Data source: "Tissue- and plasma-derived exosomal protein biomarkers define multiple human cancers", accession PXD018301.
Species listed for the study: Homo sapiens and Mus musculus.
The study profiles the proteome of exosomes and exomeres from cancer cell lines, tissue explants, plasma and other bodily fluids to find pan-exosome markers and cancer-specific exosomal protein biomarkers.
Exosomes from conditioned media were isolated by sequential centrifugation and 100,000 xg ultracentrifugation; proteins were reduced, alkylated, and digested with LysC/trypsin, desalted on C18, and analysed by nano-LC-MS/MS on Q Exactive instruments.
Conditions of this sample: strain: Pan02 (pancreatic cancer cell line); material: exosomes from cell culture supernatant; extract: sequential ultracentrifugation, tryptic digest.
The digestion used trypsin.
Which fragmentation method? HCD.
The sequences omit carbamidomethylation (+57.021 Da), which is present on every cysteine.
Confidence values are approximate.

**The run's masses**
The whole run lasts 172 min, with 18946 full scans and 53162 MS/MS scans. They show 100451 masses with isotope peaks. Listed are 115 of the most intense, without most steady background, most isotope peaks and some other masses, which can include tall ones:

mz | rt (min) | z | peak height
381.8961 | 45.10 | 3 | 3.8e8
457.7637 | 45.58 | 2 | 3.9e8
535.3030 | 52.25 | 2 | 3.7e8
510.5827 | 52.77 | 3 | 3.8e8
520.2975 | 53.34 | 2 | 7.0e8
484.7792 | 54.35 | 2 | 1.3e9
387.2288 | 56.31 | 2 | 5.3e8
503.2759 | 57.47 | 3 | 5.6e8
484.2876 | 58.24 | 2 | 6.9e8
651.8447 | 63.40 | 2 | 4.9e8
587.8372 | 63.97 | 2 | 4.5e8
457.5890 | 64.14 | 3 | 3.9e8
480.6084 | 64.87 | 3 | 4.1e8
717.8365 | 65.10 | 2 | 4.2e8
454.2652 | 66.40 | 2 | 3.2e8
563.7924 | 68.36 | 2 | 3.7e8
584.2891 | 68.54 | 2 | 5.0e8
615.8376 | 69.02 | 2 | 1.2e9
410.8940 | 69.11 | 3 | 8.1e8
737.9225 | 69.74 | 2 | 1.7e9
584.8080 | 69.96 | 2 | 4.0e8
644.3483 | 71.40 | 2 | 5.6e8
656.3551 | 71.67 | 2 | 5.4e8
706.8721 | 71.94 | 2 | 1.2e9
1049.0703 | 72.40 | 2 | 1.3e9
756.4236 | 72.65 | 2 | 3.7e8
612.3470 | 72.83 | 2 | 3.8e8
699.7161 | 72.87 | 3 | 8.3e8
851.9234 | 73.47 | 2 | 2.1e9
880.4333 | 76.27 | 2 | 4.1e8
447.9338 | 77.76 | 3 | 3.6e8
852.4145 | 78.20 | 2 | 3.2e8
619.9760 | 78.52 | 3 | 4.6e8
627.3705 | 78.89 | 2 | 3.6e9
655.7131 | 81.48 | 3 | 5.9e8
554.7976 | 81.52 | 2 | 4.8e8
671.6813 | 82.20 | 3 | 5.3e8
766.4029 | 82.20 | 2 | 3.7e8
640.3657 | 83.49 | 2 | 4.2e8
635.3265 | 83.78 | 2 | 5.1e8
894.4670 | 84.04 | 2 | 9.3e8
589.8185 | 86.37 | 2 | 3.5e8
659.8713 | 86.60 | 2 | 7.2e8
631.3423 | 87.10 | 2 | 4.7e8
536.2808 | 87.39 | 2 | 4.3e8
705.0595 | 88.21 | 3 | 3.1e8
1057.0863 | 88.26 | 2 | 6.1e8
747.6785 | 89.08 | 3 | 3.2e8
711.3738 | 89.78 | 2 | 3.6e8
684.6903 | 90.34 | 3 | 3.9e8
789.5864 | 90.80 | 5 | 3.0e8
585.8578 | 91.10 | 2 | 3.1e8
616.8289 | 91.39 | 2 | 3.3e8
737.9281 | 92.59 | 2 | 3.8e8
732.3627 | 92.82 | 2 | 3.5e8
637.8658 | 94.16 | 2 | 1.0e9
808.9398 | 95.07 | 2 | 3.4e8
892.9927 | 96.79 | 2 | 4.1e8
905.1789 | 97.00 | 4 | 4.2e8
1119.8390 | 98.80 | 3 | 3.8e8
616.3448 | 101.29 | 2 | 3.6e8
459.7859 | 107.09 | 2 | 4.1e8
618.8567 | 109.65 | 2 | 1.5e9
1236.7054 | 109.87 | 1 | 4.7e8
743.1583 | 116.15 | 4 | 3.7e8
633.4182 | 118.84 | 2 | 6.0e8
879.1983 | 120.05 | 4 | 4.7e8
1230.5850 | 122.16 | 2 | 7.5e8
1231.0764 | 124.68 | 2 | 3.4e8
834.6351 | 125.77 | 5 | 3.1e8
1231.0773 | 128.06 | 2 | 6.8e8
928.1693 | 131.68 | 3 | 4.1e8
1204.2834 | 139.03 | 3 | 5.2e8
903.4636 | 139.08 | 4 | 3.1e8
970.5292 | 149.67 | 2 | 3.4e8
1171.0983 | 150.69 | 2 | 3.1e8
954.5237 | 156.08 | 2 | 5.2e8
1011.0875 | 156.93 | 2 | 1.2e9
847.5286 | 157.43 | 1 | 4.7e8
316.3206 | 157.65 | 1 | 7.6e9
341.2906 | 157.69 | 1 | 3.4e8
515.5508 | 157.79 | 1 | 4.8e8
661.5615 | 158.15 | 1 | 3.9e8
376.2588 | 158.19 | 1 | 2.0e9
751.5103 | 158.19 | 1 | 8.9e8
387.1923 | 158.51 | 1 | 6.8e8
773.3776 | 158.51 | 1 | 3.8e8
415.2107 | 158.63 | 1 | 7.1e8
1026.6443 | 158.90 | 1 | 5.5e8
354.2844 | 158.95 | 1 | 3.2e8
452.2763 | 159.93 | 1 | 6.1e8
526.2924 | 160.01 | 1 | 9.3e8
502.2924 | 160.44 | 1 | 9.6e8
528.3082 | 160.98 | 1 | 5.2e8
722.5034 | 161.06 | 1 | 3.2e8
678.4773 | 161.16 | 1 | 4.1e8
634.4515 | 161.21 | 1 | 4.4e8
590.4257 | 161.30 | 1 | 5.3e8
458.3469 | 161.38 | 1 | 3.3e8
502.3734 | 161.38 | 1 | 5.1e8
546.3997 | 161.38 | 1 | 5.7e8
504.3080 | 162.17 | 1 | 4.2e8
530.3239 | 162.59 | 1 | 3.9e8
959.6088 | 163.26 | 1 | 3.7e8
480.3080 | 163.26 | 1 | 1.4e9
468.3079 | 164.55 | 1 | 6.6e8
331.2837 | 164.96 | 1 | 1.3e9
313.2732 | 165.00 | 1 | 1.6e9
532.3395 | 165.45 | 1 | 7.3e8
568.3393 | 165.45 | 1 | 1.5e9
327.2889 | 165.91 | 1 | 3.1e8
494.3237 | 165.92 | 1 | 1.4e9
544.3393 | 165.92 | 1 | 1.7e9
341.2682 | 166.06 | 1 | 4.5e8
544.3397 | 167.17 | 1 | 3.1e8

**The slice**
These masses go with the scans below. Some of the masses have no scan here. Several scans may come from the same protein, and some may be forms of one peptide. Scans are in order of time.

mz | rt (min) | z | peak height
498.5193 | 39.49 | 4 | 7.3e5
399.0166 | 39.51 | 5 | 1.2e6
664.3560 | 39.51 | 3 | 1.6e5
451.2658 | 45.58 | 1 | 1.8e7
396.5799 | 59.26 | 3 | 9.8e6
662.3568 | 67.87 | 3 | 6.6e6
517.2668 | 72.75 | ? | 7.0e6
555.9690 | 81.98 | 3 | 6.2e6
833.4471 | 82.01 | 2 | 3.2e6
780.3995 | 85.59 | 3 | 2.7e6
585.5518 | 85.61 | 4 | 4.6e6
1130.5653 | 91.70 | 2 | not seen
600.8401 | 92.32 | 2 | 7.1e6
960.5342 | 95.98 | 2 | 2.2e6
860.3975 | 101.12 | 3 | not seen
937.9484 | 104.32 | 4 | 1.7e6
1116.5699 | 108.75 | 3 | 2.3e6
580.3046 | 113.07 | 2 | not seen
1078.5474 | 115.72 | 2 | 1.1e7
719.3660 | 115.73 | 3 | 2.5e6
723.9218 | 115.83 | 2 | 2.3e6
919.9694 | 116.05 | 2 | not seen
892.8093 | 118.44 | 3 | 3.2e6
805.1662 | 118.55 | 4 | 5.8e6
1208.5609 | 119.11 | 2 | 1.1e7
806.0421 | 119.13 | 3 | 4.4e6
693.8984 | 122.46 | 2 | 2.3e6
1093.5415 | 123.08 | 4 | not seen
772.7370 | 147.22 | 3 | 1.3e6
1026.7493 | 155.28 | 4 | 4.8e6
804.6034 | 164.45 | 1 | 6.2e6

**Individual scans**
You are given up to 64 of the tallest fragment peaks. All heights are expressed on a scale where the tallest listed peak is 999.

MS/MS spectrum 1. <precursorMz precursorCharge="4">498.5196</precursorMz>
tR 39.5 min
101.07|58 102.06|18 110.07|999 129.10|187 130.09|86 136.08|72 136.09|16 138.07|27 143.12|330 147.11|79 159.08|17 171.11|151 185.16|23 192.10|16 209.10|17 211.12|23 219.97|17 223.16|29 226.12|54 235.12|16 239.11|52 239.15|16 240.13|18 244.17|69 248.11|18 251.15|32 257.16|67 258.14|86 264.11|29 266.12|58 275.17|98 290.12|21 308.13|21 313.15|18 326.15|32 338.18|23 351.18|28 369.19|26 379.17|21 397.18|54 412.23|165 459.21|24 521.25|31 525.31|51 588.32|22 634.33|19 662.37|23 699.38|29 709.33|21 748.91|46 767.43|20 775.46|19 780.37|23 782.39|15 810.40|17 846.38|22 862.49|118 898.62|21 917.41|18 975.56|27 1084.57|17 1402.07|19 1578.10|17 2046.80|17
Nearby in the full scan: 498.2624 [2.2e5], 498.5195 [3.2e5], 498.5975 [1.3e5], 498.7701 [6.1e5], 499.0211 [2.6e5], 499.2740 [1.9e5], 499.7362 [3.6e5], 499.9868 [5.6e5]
Call: VASTHPQSAHISIHIHQK
Est. probability: 0.99
Marked peaks: 101.07 = imm(Q), 110.07 = imm(H), 129.10 = y1-H2O, 130.09 = y1-NH3, 143.12 = a2, 147.11 = y1, 159.08 = int AS, 171.11 = b2, 209.10 = int AH, 211.12 = int TH-CO, 223.16 = int HI-CO, 226.12 = int PQ, 235.12 = int HP, 239.11 = int TH, 240.13 = b3-H2O, 251.15 = int HI, 257.16 = y2-H2O, 258.14 = b3, 266.12 = int HQ, 275.17 = y2, 308.13 = int STH-H2O, 313.15 = int PQS, 326.15 = int STH, 338.18 = int HIS, 397.18 = int ASTH, 412.23 = y3, 521.25 = int PQSAH, 525.31 = y4, 634.33 = int PQSAHI, 662.37 = y5, 775.46 = y6, 862.49 = y7, 975.56 = y8

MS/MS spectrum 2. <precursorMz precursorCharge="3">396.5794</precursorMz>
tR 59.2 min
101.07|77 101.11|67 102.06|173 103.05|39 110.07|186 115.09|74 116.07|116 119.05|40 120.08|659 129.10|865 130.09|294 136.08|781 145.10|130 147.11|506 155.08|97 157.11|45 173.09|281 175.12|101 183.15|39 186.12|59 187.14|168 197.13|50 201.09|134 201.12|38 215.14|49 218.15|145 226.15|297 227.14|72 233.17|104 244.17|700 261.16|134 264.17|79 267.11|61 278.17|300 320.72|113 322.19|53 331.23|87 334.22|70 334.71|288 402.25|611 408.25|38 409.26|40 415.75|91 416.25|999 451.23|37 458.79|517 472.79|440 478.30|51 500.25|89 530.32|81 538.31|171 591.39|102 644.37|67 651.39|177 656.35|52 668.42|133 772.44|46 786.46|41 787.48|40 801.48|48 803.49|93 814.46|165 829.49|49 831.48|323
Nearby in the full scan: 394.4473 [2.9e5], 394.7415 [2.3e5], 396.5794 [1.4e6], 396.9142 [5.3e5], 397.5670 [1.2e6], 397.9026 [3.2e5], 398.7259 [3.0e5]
Call: RLLERYIPK
Est. probability: 0.98
Marked peaks: 101.11 = imm(K), 102.06 = imm(E), 129.10 = y1-H2O, 130.09 = y1-NH3, 136.08 = imm(Y), 147.11 = y1, 226.15 = y2-H2O, 227.14 = y2-NH3, 244.17 = y2, 334.71 = b5^2, 416.25 = b6^2, 472.79 = b7^2, 651.39 = b5-NH3, 668.42 = b5, 803.49 = a6, 814.46 = b6-NH3, 831.48 = b6
Looks chimeric with: AIHEVFEVGVTSHR, charge 4, m/z 395.96; its peaks: 175.12 = y1, 322.19 = b3, 451.23 = b4, 500.25 = y4, 656.35 = y6

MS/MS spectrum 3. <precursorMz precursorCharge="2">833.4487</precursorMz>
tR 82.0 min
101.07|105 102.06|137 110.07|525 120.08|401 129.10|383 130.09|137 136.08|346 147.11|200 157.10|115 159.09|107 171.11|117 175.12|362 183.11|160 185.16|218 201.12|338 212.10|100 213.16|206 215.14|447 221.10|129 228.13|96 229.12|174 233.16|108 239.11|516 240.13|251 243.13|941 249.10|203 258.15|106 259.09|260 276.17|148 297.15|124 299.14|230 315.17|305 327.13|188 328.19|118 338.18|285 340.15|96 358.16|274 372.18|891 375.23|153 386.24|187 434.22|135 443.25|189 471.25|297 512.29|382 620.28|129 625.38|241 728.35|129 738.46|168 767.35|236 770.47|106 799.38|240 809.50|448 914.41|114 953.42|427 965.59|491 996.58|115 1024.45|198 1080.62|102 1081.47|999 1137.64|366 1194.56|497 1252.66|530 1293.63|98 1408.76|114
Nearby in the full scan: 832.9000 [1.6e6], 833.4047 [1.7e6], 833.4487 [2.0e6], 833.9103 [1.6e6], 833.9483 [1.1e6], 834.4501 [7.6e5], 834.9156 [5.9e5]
Call: GSLGVDGDGVALLHVTR
Est. probability: 0.99
Marked peaks: 110.07 = imm(H), 175.12 = y1, 228.13 = int GVA, 240.13 = b3-H2O, 258.15 = b3, 276.17 = y2, 297.15 = b4-H2O, 315.17 = b4, 338.18 = int HVT, 375.23 = y3, 512.29 = y4, 625.38 = y5, 738.46 = y6, 809.50 = y7, 965.59 = y9, 1080.62 = y10, 1137.64 = y11, 1252.66 = y12, 1408.76 = y14
Looks chimeric with: IEEVIGAGEFGEVCR, charge 2, m/z 832.90; its peaks: 243.13 = b2, 372.18 = b3, 434.22 = y3, 471.25 = b4, 620.28 = y5, 767.35 = y6, 953.42 = y8, 1024.45 = y9, 1194.56 = y11, 1293.63 = y12

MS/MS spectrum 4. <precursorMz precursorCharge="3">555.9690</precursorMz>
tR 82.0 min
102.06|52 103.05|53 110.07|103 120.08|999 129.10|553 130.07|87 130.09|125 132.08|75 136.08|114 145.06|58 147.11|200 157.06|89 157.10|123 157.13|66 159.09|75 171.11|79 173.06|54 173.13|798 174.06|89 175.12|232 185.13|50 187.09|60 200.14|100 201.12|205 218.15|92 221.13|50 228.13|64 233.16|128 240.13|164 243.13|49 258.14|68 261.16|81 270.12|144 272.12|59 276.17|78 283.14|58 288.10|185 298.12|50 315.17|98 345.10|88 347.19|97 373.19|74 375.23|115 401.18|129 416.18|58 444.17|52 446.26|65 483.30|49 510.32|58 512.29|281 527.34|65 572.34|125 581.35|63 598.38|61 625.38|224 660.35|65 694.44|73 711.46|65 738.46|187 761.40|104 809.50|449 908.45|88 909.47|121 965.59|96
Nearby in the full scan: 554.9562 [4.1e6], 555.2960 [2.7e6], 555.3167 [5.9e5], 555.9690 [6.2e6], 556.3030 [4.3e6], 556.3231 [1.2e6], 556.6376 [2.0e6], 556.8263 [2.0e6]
The same neutral mass as scan 3, in a different charge state and at about the same time. The peaks in common include scan 3's y1, y2, y3, y4, y5, y6, y7 and y9.
Call: GSLGVDGDGVALLHVTR
Est. probability: 0.99
Marked peaks: 110.07 = imm(H), 145.06 = b2, 175.12 = y1, 228.13 = int GVA, 240.13 = b3-H2O, 258.14 = b3, 272.12 = int GVD, 276.17 = y2, 315.17 = b4, 345.10 = int DGDG, 375.23 = y3, 483.30 = y9^2, 512.29 = y4, 625.38 = y5, 738.46 = y6, 809.50 = y7, 965.59 = y9

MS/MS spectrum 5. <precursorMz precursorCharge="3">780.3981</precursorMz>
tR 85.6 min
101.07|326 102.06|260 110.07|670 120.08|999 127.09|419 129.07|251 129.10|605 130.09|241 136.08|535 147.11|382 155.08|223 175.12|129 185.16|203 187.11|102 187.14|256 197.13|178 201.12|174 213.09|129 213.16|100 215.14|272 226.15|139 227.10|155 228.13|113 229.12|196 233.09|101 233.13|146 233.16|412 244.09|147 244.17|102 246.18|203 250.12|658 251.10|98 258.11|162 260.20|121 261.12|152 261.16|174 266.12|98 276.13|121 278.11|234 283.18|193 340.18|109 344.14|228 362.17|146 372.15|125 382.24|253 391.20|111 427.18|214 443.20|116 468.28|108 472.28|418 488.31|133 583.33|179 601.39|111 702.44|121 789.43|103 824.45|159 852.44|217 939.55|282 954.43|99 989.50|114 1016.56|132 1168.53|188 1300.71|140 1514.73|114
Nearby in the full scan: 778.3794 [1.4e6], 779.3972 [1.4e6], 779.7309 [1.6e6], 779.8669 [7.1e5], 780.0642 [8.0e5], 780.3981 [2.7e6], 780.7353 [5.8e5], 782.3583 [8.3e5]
Call: GPKVDINTPDVDVHGPDWHLK
Est. probability: 0.55
Not ruled out: GPKVDIDVPDVDVHGPDWHLK isolated at M+1 (0.35)
More than one peptide fits the precursor and some of the fragments.
Marked peaks for the leading candidate: 110.07 = imm(H), 127.09 = a2, 129.10 = y1-H2O, 130.09 = y1-NH3, 147.11 = y1, 155.08 = b2, 260.20 = y2, 283.18 = b3, 382.24 = b4, 427.18 = int PDVD, 583.33 = y4, 852.44 = y7, 989.50 = y8, 1514.73 = y13

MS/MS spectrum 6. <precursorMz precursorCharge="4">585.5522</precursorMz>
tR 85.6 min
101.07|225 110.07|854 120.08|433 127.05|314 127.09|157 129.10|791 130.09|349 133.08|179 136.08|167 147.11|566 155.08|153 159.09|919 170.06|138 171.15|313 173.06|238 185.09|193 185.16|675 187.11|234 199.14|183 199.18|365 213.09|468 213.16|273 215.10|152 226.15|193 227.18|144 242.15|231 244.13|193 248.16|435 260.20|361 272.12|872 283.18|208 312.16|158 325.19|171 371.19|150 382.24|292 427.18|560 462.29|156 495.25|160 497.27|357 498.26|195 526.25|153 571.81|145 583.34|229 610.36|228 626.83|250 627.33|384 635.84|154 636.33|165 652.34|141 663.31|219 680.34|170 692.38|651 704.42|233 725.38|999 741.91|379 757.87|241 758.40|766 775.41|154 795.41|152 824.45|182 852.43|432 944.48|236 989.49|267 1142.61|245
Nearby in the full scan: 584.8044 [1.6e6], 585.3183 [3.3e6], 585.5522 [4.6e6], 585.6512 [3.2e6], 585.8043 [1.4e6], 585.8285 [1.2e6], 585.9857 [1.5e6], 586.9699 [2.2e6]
Call: GPKVDIDVPDVDVHGPDWHLK isolated at M+1
Est. probability: 0.90
Marked peaks: 110.07 = imm(H), 127.09 = a2, 129.10 = y1-H2O, 130.09 = y1-NH3, 147.11 = y1, 155.08 = b2, 159.09 = imm(W), 260.20 = y2, 283.18 = b3, 312.16 = int DVP, 382.24 = b4, 427.18 = int DVPD, 495.25 = y8^2, 497.27 = b5, 526.25 = int PDVDV, 583.34 = y4, 610.36 = b6, 663.31 = int PDVDVH, 725.38 = b7, 757.87 = y13^2, 795.41 = y6, 824.45 = b8, 852.43 = y7, 989.49 = y8

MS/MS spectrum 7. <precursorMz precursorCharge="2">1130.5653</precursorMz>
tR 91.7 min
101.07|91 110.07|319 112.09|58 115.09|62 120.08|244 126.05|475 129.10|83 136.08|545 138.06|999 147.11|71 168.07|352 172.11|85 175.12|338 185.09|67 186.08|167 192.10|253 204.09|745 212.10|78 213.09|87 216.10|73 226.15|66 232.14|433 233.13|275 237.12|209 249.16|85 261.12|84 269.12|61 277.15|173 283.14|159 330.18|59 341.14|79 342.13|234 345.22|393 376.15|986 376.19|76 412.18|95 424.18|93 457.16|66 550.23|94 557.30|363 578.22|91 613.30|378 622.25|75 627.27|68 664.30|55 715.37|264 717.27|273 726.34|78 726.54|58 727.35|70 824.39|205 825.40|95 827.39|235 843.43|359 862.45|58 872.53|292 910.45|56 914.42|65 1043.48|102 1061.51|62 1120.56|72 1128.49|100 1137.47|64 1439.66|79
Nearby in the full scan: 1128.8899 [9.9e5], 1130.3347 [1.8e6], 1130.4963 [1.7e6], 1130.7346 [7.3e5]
Call: unidentified

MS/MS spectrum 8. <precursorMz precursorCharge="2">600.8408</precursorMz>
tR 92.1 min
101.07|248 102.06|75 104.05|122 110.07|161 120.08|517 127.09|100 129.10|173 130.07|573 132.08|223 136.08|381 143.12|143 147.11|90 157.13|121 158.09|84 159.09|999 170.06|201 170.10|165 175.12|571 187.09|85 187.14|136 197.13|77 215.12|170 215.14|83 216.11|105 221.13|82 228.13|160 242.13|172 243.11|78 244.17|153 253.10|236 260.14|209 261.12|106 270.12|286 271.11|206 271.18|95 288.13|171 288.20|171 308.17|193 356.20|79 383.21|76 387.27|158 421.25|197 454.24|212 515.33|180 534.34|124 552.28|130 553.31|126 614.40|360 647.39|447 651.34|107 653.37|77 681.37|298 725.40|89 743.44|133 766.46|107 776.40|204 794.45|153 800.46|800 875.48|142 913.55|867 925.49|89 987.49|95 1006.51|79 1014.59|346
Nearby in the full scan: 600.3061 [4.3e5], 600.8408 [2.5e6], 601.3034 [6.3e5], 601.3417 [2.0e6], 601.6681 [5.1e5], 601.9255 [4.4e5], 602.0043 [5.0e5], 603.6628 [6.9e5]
Call: WTLGEVQVLR
Est. probability: 0.99
Marked peaks: 101.07 = imm(Q), 102.06 = imm(E), 158.09 = y1-NH3, 159.09 = imm(W), 175.12 = y1, 187.14 = int TL-CO, 197.13 = int TL-H2O, 215.14 = int TL, 228.13 = int VQ, 260.14 = a2, 270.12 = b2-H2O, 271.18 = y2-NH3, 288.13 = b2, 288.20 = y2, 383.21 = b3-H2O, 387.27 = y3, 515.33 = y4, 614.40 = y5, 743.44 = y6, 800.46 = y7, 913.55 = y8, 1014.59 = y9

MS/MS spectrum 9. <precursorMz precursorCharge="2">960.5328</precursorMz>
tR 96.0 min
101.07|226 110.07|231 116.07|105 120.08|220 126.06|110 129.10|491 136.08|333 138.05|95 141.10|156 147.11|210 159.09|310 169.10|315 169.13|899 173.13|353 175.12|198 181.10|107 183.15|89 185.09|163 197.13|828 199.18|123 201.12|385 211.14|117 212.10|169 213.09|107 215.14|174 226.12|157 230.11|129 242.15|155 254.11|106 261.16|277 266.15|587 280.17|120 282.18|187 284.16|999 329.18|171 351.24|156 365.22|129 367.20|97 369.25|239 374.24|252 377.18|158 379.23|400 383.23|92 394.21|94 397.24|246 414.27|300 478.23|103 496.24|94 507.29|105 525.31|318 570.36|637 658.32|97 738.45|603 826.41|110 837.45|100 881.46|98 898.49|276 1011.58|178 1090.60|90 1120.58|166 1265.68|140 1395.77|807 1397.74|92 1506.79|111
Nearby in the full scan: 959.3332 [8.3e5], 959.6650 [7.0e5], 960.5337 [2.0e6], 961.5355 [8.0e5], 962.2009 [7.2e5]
Call: PVSIQPSSILCPAPVLNK
Est. probability: 0.99
Marked peaks: 101.07 = imm(Q), 129.10 = y1-H2O, 141.10 = int PA-CO, 147.11 = y1, 169.10 = int PA, 169.13 = a2, 173.13 = int SI-CO, 185.09 = int PS, 197.13 = b2, 201.12 = int SI, 226.12 = int QP, 242.15 = int IQ, 261.16 = y2, 266.15 = b3-H2O, 284.16 = b3, 329.18 = int SIQ, 365.22 = int PAPV, 369.25 = a4, 374.24 = y3, 379.23 = b4-H2O, 397.24 = b4, 507.29 = b5-H2O, 570.36 = y5, 658.32 = int PSSILC, 738.45 = y7, 881.46 = y8-NH3, 898.49 = y8, 1395.77 = y13, 1506.79 = y14-NH3

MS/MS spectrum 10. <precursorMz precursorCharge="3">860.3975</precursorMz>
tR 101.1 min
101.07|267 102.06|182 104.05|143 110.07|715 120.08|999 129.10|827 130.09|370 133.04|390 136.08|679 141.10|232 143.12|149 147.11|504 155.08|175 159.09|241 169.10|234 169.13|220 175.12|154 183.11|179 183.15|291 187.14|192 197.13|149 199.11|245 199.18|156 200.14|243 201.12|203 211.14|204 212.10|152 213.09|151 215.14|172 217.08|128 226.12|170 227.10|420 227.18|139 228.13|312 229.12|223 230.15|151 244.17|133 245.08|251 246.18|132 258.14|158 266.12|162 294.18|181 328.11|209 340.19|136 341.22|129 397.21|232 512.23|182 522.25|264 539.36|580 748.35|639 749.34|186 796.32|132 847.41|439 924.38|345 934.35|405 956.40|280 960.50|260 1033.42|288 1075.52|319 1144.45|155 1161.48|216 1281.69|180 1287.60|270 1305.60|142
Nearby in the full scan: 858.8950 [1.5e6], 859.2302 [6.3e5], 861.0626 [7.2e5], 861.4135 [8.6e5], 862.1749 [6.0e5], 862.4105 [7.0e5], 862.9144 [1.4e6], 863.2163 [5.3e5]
Call: RYMAPEVLDETIQVDCFDSYK
Est. probability: 0.99
Marked peaks: 101.07 = imm(Q), 102.06 = imm(E), 104.05 = imm(M), 120.08 = imm(F), 129.10 = y1-H2O, 130.09 = y1-NH3, 133.04 = imm(C(cam)), 136.08 = imm(Y), 147.11 = y1, 199.11 = y3^2, 341.22 = int IQV, 397.21 = y3, 512.23 = y4, 522.25 = b4, 748.35 = b6, 847.41 = b7, 934.35 = y7, 960.50 = b8, 1033.42 = y8, 1075.52 = b9, 1144.45 = y9-NH3, 1161.48 = y9, 1287.60 = b11-H2O, 1305.60 = b11

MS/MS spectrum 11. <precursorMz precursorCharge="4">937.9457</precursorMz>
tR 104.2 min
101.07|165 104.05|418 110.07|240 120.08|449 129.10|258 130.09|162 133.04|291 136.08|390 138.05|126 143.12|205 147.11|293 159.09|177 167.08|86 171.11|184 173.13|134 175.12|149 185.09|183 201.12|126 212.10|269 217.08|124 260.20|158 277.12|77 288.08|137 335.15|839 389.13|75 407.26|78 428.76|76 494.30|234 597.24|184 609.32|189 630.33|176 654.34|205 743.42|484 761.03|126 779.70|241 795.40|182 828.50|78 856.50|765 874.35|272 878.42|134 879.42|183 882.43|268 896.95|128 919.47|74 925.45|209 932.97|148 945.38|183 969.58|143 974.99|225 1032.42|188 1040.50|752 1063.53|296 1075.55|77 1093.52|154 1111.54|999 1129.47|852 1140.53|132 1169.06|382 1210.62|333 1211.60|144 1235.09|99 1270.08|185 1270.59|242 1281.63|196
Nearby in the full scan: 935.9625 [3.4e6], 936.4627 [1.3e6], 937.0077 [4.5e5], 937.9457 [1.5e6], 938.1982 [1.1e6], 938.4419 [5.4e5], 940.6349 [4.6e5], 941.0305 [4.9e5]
Call: ADRAGVLAGHDNRVSCLGVTDDGMAVATGSWDSFLK
Est. probability: 0.99
Marked peaks: 104.05 = imm(M), 110.07 = imm(H), 120.08 = imm(F), 129.10 = y1-H2O, 130.09 = y1-NH3, 133.04 = imm(C(cam)), 143.12 = int LG-CO, 147.11 = y1, 159.09 = imm(W), 171.11 = int LG, 173.13 = int VT-CO, 201.12 = int VT, 217.08 = int TD, 260.20 = y2, 288.08 = int DDG, 407.26 = y3, 494.30 = y4, 609.32 = y5, 779.70 = b23^3, 795.40 = y6, 882.43 = y7, 896.95 = b17^2, 925.45 = b18^2, 974.99 = b19^2, 1040.50 = y9, 1063.53 = b11, 1093.52 = y31^3, 1111.54 = y10, 1140.53 = b22^2, 1169.06 = b23^2, 1210.62 = y11, 1270.08 = b25^2, 1281.63 = y12

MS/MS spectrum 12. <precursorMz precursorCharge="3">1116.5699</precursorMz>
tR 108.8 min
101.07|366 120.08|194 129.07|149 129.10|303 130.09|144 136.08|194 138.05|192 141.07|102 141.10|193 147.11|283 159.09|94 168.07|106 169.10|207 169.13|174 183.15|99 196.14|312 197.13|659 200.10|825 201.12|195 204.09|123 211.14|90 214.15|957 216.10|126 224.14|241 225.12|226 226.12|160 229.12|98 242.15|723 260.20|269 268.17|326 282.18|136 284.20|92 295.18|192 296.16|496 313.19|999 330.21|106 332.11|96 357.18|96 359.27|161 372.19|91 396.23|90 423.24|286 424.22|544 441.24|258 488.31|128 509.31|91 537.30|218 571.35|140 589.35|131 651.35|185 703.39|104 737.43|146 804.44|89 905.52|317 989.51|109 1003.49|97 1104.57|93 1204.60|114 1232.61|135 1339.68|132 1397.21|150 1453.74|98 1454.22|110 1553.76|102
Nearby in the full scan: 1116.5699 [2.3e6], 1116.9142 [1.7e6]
Call: QLAQIDGTLSTIEFQREALENANTNTEVLK isolated at M+1
Est. probability: 0.35
Not ruled out: anything else (0.65)
Marked peaks: 101.07 = a1, 120.08 = imm(F), 129.10 = y1-H2O, 130.09 = y1-NH3, 147.11 = y1, 200.10 = int AQ, 201.12 = int LS, 214.15 = a2, 216.10 = int NT, 224.14 = b2-H2O, 225.12 = b2-NH3, 229.12 = int ID, 242.15 = b2, 260.20 = y2, 295.18 = y5^2, 296.16 = b3-NH3, 313.19 = b3, 357.18 = int QID, 359.27 = y3, 423.24 = b4-H2O, 424.22 = b4-NH3, 441.24 = b4, 488.31 = y4, 537.30 = b5-NH3, 571.35 = y5-H2O, 589.35 = y5, 651.35 = b6-H2O, 703.39 = y6, 804.44 = y7, 989.51 = y9, 1232.61 = y11, 1339.68 = y24^2, 1397.21 = y25^2, 1453.74 = y26^2

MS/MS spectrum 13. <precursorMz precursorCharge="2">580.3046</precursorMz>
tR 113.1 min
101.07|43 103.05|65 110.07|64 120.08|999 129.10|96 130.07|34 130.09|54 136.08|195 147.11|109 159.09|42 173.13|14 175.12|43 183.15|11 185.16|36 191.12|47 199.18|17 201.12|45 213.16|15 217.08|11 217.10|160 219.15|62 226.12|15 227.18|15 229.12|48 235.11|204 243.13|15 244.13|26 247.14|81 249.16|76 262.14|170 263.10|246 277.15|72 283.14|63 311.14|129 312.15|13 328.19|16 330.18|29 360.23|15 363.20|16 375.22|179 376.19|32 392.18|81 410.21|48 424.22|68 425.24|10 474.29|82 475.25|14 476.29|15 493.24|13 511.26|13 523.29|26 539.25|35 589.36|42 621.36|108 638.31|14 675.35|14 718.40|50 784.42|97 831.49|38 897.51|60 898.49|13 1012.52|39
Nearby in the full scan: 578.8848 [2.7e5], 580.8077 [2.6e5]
Call: FDLYFVLDK
Est. probability: 0.99
Marked peaks: 120.08 = imm(F), 129.10 = y1-H2O, 130.09 = y1-NH3, 136.08 = imm(Y), 147.11 = y1, 185.16 = int VL-CO, 201.12 = int DL-CO, 213.16 = int VL, 219.15 = int FV-CO, 229.12 = int DL, 235.11 = a2, 244.13 = y2-H2O, 247.14 = int FV, 249.16 = int LY-CO, 262.14 = y2, 263.10 = b2, 277.15 = int LY, 283.14 = int YF-CO, 311.14 = int YF, 328.19 = int VLD, 360.23 = int FVL, 375.22 = y3, 376.19 = b3, 392.18 = int DLY, 410.21 = int YFV, 424.22 = int LYF, 474.29 = y4, 475.25 = int FVLD, 511.26 = a4, 523.29 = int LYFV, 539.25 = b4, 621.36 = y5, 784.42 = y6, 897.51 = y7

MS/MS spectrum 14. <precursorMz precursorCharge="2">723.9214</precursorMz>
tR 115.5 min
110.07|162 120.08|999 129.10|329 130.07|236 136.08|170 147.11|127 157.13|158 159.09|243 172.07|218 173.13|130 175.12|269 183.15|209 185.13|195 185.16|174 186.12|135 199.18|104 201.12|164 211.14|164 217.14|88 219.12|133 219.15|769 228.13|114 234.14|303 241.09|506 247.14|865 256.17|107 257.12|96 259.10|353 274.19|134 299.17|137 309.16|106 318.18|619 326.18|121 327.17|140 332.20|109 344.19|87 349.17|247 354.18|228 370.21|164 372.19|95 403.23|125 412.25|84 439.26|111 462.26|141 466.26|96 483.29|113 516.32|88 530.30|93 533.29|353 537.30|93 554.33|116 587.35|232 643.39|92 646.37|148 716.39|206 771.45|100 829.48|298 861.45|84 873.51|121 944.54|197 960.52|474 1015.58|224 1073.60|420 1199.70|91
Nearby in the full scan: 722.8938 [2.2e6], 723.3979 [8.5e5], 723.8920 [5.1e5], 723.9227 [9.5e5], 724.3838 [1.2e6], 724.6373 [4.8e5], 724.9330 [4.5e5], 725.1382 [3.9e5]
Call: unknown
Seems to contain ions of: GNSIIMLEALERV, charge 2, m/z 722.89; its peaks: 172.07 = b2, 259.10 = b3, 274.19 = y2, 372.19 = b4, 403.23 = y3, 516.32 = y4, 587.35 = y5, 716.39 = y6, 829.48 = y7, 960.52 = y8, 1073.60 = y9

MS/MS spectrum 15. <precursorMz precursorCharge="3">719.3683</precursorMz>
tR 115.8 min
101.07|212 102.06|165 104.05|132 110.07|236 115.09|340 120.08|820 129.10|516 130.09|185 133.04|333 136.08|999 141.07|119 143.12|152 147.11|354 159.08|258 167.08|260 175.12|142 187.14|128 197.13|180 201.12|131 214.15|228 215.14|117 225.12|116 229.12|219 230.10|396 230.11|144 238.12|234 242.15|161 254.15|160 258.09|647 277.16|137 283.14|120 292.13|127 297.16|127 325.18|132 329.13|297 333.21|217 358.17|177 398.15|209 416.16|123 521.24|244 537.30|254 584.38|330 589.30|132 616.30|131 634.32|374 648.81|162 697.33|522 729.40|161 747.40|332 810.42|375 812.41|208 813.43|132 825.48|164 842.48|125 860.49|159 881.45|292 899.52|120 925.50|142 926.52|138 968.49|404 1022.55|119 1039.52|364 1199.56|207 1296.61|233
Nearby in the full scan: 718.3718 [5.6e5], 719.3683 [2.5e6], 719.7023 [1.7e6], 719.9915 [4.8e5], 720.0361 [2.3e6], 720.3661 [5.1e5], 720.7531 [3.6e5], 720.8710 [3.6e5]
Call: TGAQYILLPCASALCGFSVK
Est. probability: 0.99
Marked peaks: 101.07 = imm(Q), 120.08 = imm(F), 129.10 = y1-H2O, 130.09 = y1-NH3, 133.04 = imm(C(cam)), 136.08 = imm(Y), 141.07 = b2-H2O, 147.11 = y1, 159.08 = b2, 230.10 = int PC-CO, 230.11 = b3, 258.09 = int PC, 277.16 = int YI, 292.13 = int QY, 329.13 = int PCA, 333.21 = y3, 358.17 = b4, 416.16 = int PCAS, 521.24 = b5, 537.30 = y5, 616.30 = b6-H2O, 634.32 = b6, 648.81 = y12^2, 697.33 = y6, 729.40 = b7-H2O, 747.40 = b7, 810.42 = y7, 842.48 = b8-H2O, 860.49 = b8, 881.45 = y8, 968.49 = y9, 1039.52 = y10, 1199.56 = y11, 1296.61 = y12

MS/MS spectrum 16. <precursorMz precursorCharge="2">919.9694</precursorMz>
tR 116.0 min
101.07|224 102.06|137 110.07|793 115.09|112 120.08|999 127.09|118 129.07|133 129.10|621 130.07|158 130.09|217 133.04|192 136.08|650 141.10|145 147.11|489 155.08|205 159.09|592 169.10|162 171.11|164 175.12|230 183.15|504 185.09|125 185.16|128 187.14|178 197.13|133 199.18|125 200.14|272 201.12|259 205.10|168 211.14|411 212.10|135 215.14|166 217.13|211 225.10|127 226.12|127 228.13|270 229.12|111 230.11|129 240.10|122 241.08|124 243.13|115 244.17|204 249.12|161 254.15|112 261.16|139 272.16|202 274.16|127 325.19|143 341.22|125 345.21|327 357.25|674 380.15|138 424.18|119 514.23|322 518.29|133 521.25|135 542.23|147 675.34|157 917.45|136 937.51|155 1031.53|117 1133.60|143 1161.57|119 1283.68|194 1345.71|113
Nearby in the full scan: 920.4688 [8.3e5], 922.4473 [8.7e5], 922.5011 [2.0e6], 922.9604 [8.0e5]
Call: QEGPFFLDFNSTVPIK
Est. probability: 0.60
Not ruled out: anything else (0.40)
Marked peaks: 101.07 = a1, 102.06 = imm(E), 120.08 = imm(F), 129.10 = y1-H2O, 130.09 = y1-NH3, 147.11 = y1, 230.11 = a2, 240.10 = b2-H2O, 241.08 = b2-NH3, 357.25 = y3, 542.23 = b5-NH3, 1133.60 = y10

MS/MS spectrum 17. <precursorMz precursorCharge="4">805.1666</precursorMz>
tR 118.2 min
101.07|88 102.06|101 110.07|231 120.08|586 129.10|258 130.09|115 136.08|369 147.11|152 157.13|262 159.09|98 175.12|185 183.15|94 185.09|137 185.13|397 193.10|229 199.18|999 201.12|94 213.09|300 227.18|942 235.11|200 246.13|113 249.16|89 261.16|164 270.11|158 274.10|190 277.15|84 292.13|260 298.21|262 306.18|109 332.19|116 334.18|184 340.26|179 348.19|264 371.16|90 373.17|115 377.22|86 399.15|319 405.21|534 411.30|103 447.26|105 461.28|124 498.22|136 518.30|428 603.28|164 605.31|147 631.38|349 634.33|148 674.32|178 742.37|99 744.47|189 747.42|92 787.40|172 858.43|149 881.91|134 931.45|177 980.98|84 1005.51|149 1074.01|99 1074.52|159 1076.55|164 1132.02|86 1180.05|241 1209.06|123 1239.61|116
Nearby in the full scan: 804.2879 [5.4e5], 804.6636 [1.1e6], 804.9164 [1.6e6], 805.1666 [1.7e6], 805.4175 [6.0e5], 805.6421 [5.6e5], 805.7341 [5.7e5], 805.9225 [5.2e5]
Call: TKMAKMIGEVMTMFYPAGHSFILILGNSK isolated at M+2
Est. probability: 0.90
Marked peaks: 102.06 = imm(E), 110.07 = imm(H), 120.08 = imm(F), 129.10 = y1-H2O, 130.09 = y1-NH3, 136.08 = imm(Y), 147.11 = y1, 340.26 = int ILI, 348.19 = y3, 405.21 = y4, 461.28 = int SFIL, 518.30 = y5, 631.38 = y6, 744.47 = y7, 881.91 = b15^2, 1180.05 = b21^2

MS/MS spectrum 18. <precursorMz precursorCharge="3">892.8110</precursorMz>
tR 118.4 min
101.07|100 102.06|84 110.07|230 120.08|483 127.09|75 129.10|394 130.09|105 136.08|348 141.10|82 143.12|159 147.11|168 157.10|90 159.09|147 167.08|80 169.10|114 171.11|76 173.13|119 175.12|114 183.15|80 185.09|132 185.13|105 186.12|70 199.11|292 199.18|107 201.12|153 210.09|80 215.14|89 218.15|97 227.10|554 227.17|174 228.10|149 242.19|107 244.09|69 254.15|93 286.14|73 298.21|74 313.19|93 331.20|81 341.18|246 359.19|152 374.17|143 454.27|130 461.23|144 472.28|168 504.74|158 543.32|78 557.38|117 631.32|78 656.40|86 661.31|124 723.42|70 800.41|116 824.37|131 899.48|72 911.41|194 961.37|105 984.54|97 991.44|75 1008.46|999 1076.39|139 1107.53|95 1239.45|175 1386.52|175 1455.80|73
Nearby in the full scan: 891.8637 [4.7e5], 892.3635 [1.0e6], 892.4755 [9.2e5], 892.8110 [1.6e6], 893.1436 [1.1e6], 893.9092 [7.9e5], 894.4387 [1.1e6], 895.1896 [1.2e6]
Call: ASSIIIALTDGKLDGLVPSYAENEAK isolated at M+1
Est. probability: 0.90
Marked peaks: 102.06 = imm(E), 129.10 = y1-H2O, 130.09 = y1-NH3, 136.08 = imm(Y), 147.11 = y1, 201.12 = y2-NH3, 218.15 = y2, 228.10 = b3-H2O, 286.14 = int LDG, 298.21 = int IIA, 331.20 = a4, 341.18 = b4-H2O, 359.19 = b4, 454.27 = b5-H2O, 461.23 = y4, 472.28 = b5, 504.74 = y9^2, 656.40 = b7, 661.31 = y6, 824.37 = y7, 911.41 = y8, 991.44 = y9-NH3, 1008.46 = y9, 1107.53 = y10, 1455.80 = b15

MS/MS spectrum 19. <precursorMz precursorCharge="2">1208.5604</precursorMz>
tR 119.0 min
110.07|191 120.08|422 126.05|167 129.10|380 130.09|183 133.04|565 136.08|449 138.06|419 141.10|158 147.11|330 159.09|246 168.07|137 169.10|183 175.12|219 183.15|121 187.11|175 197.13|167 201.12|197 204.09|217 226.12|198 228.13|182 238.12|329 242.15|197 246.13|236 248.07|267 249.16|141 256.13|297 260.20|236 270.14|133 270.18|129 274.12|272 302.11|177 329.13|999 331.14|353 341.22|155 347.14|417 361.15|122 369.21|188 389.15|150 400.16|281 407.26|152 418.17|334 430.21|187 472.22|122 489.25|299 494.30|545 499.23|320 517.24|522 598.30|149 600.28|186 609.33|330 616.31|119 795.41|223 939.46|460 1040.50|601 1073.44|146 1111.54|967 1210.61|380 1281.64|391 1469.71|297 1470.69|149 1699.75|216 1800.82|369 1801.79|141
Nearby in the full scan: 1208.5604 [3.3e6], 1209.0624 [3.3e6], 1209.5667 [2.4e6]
Against scan 11, this peptide measures about 1332.65 Da lighter. The peaks in common include that scan's y3, y4, y5, y6, y9, y10, y11 and y12.
Call: VSCLGVTDDGMAVATGSWDSFLK
Est. probability: 0.99
Marked peaks: 120.08 = imm(F), 129.10 = y1-H2O, 130.09 = y1-NH3, 133.04 = imm(C(cam)), 147.11 = y1, 159.09 = imm(W), 169.10 = b2-H2O, 187.11 = b2, 201.12 = int VT, 242.15 = int AVA, 246.13 = int CL-CO, 248.07 = int SC, 260.20 = y2, 270.18 = int LGV, 274.12 = int CL, 302.11 = int WD, 329.13 = b3-H2O, 331.14 = int CLG, 347.14 = b3, 361.15 = int SCL, 389.15 = int SWD, 407.26 = y3, 418.17 = int SCLG, 430.21 = int CLGV, 489.25 = a5, 494.30 = y4, 499.23 = b5-H2O, 517.24 = b5, 598.30 = b6-H2O, 609.33 = y5, 616.31 = b6, 795.41 = y6, 939.46 = y8, 1040.50 = y9, 1111.54 = y10, 1210.61 = y11, 1281.64 = y12, 1469.71 = y14, 1699.75 = y16, 1800.82 = y17

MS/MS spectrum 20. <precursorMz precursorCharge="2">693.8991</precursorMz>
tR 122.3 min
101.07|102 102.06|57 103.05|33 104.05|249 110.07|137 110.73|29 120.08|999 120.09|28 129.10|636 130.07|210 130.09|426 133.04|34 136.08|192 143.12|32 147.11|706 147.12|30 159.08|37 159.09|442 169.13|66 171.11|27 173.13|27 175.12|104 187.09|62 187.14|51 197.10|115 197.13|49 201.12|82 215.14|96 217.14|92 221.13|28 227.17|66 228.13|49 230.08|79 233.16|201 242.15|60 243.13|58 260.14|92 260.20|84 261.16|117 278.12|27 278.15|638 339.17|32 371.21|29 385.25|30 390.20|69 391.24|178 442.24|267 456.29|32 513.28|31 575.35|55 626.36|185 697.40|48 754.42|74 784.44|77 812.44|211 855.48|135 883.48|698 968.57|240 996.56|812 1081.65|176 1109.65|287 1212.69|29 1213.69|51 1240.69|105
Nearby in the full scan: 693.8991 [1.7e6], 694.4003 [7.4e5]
Call: GRLDALWALIMK
Est. probability: 0.99
Marked peaks: 104.05 = imm(M), 129.10 = y1-H2O, 130.09 = y1-NH3, 147.11 = y1, 159.09 = imm(W), 197.10 = b2-NH3, 227.17 = int LI, 260.14 = y2-H2O, 278.15 = y2, 371.21 = int ALW, 391.24 = y3, 442.24 = b4, 513.28 = b5, 575.35 = y5, 626.36 = b6, 784.44 = a7, 812.44 = b7, 855.48 = a8, 883.48 = b8, 968.57 = a9, 996.56 = b9, 1081.65 = a10, 1109.65 = b10, 1212.69 = a11, 1240.69 = b11

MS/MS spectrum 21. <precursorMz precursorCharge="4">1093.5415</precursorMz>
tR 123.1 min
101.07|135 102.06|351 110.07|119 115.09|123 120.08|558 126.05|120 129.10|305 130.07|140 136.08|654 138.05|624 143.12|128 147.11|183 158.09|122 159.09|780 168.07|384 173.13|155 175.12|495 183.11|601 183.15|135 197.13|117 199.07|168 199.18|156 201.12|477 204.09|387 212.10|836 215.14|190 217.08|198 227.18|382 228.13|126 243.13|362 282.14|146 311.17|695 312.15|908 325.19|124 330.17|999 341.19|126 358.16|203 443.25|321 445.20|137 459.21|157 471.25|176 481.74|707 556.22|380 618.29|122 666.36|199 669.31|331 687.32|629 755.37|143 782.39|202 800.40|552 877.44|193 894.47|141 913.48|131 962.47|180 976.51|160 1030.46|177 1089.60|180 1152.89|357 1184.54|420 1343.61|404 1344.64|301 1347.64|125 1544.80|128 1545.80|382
Call: LSELEDLLPSRPEVPNVIGETEEVELQEFDSTRGSGGGQR isolated at M+2
Est. probability: 0.80
Not ruled out: anything else (0.20)
Marked peaks: 101.07 = imm(Q), 102.06 = imm(E), 120.08 = imm(F), 158.09 = y1-NH3, 173.13 = a2, 175.12 = y1, 183.11 = b2-H2O, 197.13 = int VP, 199.07 = int SE-H2O, 199.18 = int LL-CO, 201.12 = b2, 212.10 = int PN, 215.14 = int EL-CO, 217.08 = int SE, 227.18 = int LL, 243.13 = int EL, 311.17 = int VPN, 312.15 = b3-H2O, 330.17 = b3, 341.19 = int PSR, 358.16 = int LED, 443.25 = b4, 459.21 = int SELE, 471.25 = int LEDL, 481.74 = y10^2, 618.29 = y7, 666.36 = int PSRPEV, 669.31 = b6-H2O, 687.32 = b6, 782.39 = b7-H2O, 800.40 = b7, 913.48 = b8, 962.47 = y10, 1152.89 = y32^3, 1184.54 = y22^2, 1347.64 = y25^2

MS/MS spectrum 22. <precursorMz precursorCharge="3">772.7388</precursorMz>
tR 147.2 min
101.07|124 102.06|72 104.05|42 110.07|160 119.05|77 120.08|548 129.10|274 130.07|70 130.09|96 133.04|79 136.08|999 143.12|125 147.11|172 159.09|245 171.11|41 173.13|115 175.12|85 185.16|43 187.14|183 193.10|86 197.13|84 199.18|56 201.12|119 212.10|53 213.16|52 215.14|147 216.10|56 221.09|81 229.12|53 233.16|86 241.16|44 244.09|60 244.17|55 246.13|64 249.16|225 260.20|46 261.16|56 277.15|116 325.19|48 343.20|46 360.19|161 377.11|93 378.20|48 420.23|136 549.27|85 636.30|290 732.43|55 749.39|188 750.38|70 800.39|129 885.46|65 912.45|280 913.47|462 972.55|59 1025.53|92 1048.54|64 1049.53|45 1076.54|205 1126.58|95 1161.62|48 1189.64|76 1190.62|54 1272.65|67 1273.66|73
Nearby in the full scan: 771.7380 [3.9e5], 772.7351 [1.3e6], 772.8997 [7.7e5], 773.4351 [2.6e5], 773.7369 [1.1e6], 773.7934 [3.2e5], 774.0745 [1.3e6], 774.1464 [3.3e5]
Call: NEADRTLIYITLYISECLK isolated at M+1
Est. probability: 0.99
Marked peaks: 102.06 = imm(E), 129.10 = y1-H2O, 130.09 = y1-NH3, 133.04 = imm(C(cam)), 136.08 = imm(Y), 147.11 = y1, 173.13 = int IS-CO, 187.14 = int TL-CO, 197.13 = int TL-H2O, 201.12 = int IS, 215.14 = int TL, 216.10 = a2, 244.09 = b2, 249.16 = int IY-CO, 260.20 = y2, 277.15 = int IY, 360.19 = int YIT-H2O, 377.11 = int SEC, 378.20 = int YIT, 420.23 = y3, 549.27 = y4, 636.30 = y5, 749.39 = y6, 800.39 = b7, 912.45 = y7, 913.47 = b8, 1025.53 = y8, 1048.54 = a9, 1076.54 = b9, 1126.58 = y9, 1161.62 = a10, 1189.64 = b10, 1272.65 = b11-H2O, 1273.66 = b11-NH3

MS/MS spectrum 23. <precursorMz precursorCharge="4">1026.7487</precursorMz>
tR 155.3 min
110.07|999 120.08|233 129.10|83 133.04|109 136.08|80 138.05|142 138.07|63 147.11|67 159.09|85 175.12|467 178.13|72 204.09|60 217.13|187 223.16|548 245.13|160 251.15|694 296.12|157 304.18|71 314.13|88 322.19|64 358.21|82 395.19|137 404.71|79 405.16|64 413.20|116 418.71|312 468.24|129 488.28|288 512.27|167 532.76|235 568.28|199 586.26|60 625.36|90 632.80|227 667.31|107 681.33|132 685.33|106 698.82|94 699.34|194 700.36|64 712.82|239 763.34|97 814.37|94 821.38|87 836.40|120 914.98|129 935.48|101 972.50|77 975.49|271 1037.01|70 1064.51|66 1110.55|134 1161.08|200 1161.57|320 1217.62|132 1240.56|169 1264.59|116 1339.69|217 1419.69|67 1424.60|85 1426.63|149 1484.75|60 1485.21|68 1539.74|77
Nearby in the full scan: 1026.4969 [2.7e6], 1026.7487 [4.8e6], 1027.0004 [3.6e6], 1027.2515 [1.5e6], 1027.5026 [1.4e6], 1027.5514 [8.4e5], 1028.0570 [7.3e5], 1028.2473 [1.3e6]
Call: HLAEYTHVEAECPFLTFDDLLNRLEDLVCDVVDR
Est. probability: 0.60
Not ruled out: anything else (0.40)
Marked peaks: 110.07 = imm(H), 120.08 = imm(F), 133.04 = imm(C(cam)), 136.08 = imm(Y), 175.12 = y1, 223.16 = a2, 251.15 = b2, 304.18 = b3-H2O, 322.19 = b3, 358.21 = int PFL, 405.16 = int CPF, 488.28 = y4, 763.34 = y6, 914.98 = y15^2, 972.50 = y16^2, 975.49 = y8

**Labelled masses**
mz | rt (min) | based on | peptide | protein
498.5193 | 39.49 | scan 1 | VASTHPQSAHISIHIHQK | Tmem176b
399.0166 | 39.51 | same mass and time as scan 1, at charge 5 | VASTHPQSAHISIHIHQK | Tmem176b
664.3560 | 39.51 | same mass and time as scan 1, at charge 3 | VASTHPQSAHISIHIHQK | Tmem176b
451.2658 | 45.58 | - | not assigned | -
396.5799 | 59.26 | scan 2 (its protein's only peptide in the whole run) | RLLERYIPK | ANKRD31 (rests on one peptide)
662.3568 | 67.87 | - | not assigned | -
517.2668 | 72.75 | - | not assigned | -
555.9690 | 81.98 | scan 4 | GSLGVDGDGVALLHVTR | Fam234a
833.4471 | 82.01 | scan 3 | GSLGVDGDGVALLHVTR | Fam234a
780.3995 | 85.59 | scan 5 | GPKVDINTPDVDVHGPDWHLK (uncertain) | AHNAK, if the peptide is right
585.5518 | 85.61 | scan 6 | GPKVDIDVPDVDVHGPDWHLK isolated at M+1 | -
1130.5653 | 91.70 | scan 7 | not assigned | -
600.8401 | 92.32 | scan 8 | WTLGEVQVLR | Fam234a
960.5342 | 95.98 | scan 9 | PVSIQPSSILCPAPVLNK | Antxr2
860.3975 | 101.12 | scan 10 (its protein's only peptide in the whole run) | RYMAPEVLDETIQVDCFDSYK | Acvr1 (rests on one peptide)
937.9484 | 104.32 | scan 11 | ADRAGVLAGHDNRVSCLGVTDDGMAVATGSWDSFLK | Gnb1
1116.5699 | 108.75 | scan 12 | QLAQIDGTLSTIEFQREALENANTNTEVLK isolated at M+1 (only a guess) | Chmp4b, if the peptide is right
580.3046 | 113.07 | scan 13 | FDLYFVLDK | Antxr2
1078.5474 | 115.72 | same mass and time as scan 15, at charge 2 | TGAQYILLPCASALCGFSVK | Fam234a
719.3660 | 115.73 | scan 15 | TGAQYILLPCASALCGFSVK | Fam234a
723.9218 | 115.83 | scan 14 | not assigned | -
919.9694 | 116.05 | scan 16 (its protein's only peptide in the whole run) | QEGPFFLDFNSTVPIK (uncertain) | Capn7, if the peptide is right (rests on one peptide)
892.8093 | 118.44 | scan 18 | ASSIIIALTDGKLDGLVPSYAENEAK isolated at M+1 | Antxr2
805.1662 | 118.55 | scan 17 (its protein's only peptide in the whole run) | TKMAKMIGEVMTMFYPAGHSFILILGNSK isolated at M+2 | TAS2R3 (rests on one peptide)
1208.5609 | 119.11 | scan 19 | VSCLGVTDDGMAVATGSWDSFLK | Gnb1 (or a close relative)
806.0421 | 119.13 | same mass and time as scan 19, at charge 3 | VSCLGVTDDGMAVATGSWDSFLK | Gnb1 (or a close relative)
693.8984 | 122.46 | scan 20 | GRLDALWALIMK | Antxr2
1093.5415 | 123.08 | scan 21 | LSELEDLLPSRPEVPNVIGETEEVELQEFDSTRGSGGGQR isolated at M+2 (uncertain) | Dnaja2, if the peptide is right
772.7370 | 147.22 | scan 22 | NEADRTLIYITLYISECLK isolated at M+1 | Arpc3
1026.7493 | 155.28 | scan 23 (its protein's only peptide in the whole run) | HLAEYTHVEAECPFLTFDDLLNRLEDLVCDVVDR (uncertain) | NARS1, if the peptide is right (rests on one peptide)
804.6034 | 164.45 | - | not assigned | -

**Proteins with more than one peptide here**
- Scans 3, 4, 8 and 15: 3 peptides of Protein FAM234A (Fam234a, Q8C0Z1). These scans cover residues 257-293 and 365-374 of its 555 residues.
- Scans 9, 13, 18 and 20: 4 peptides of Anthrax toxin receptor 2 (Antxr2, Q6DFX2). These scans cover residues 43-51, 139-164, 269-286 and 449-460 of its 487 residues.
- Scans 11 and 19: 2 peptides of Guanine nucleotide-binding protein G(I)/G(S)/G(T) subunit beta-1 (Gnb1, P62874). These scans cover residues 302-337 of its 340 residues. 1 of the peptides could also come from a close relative.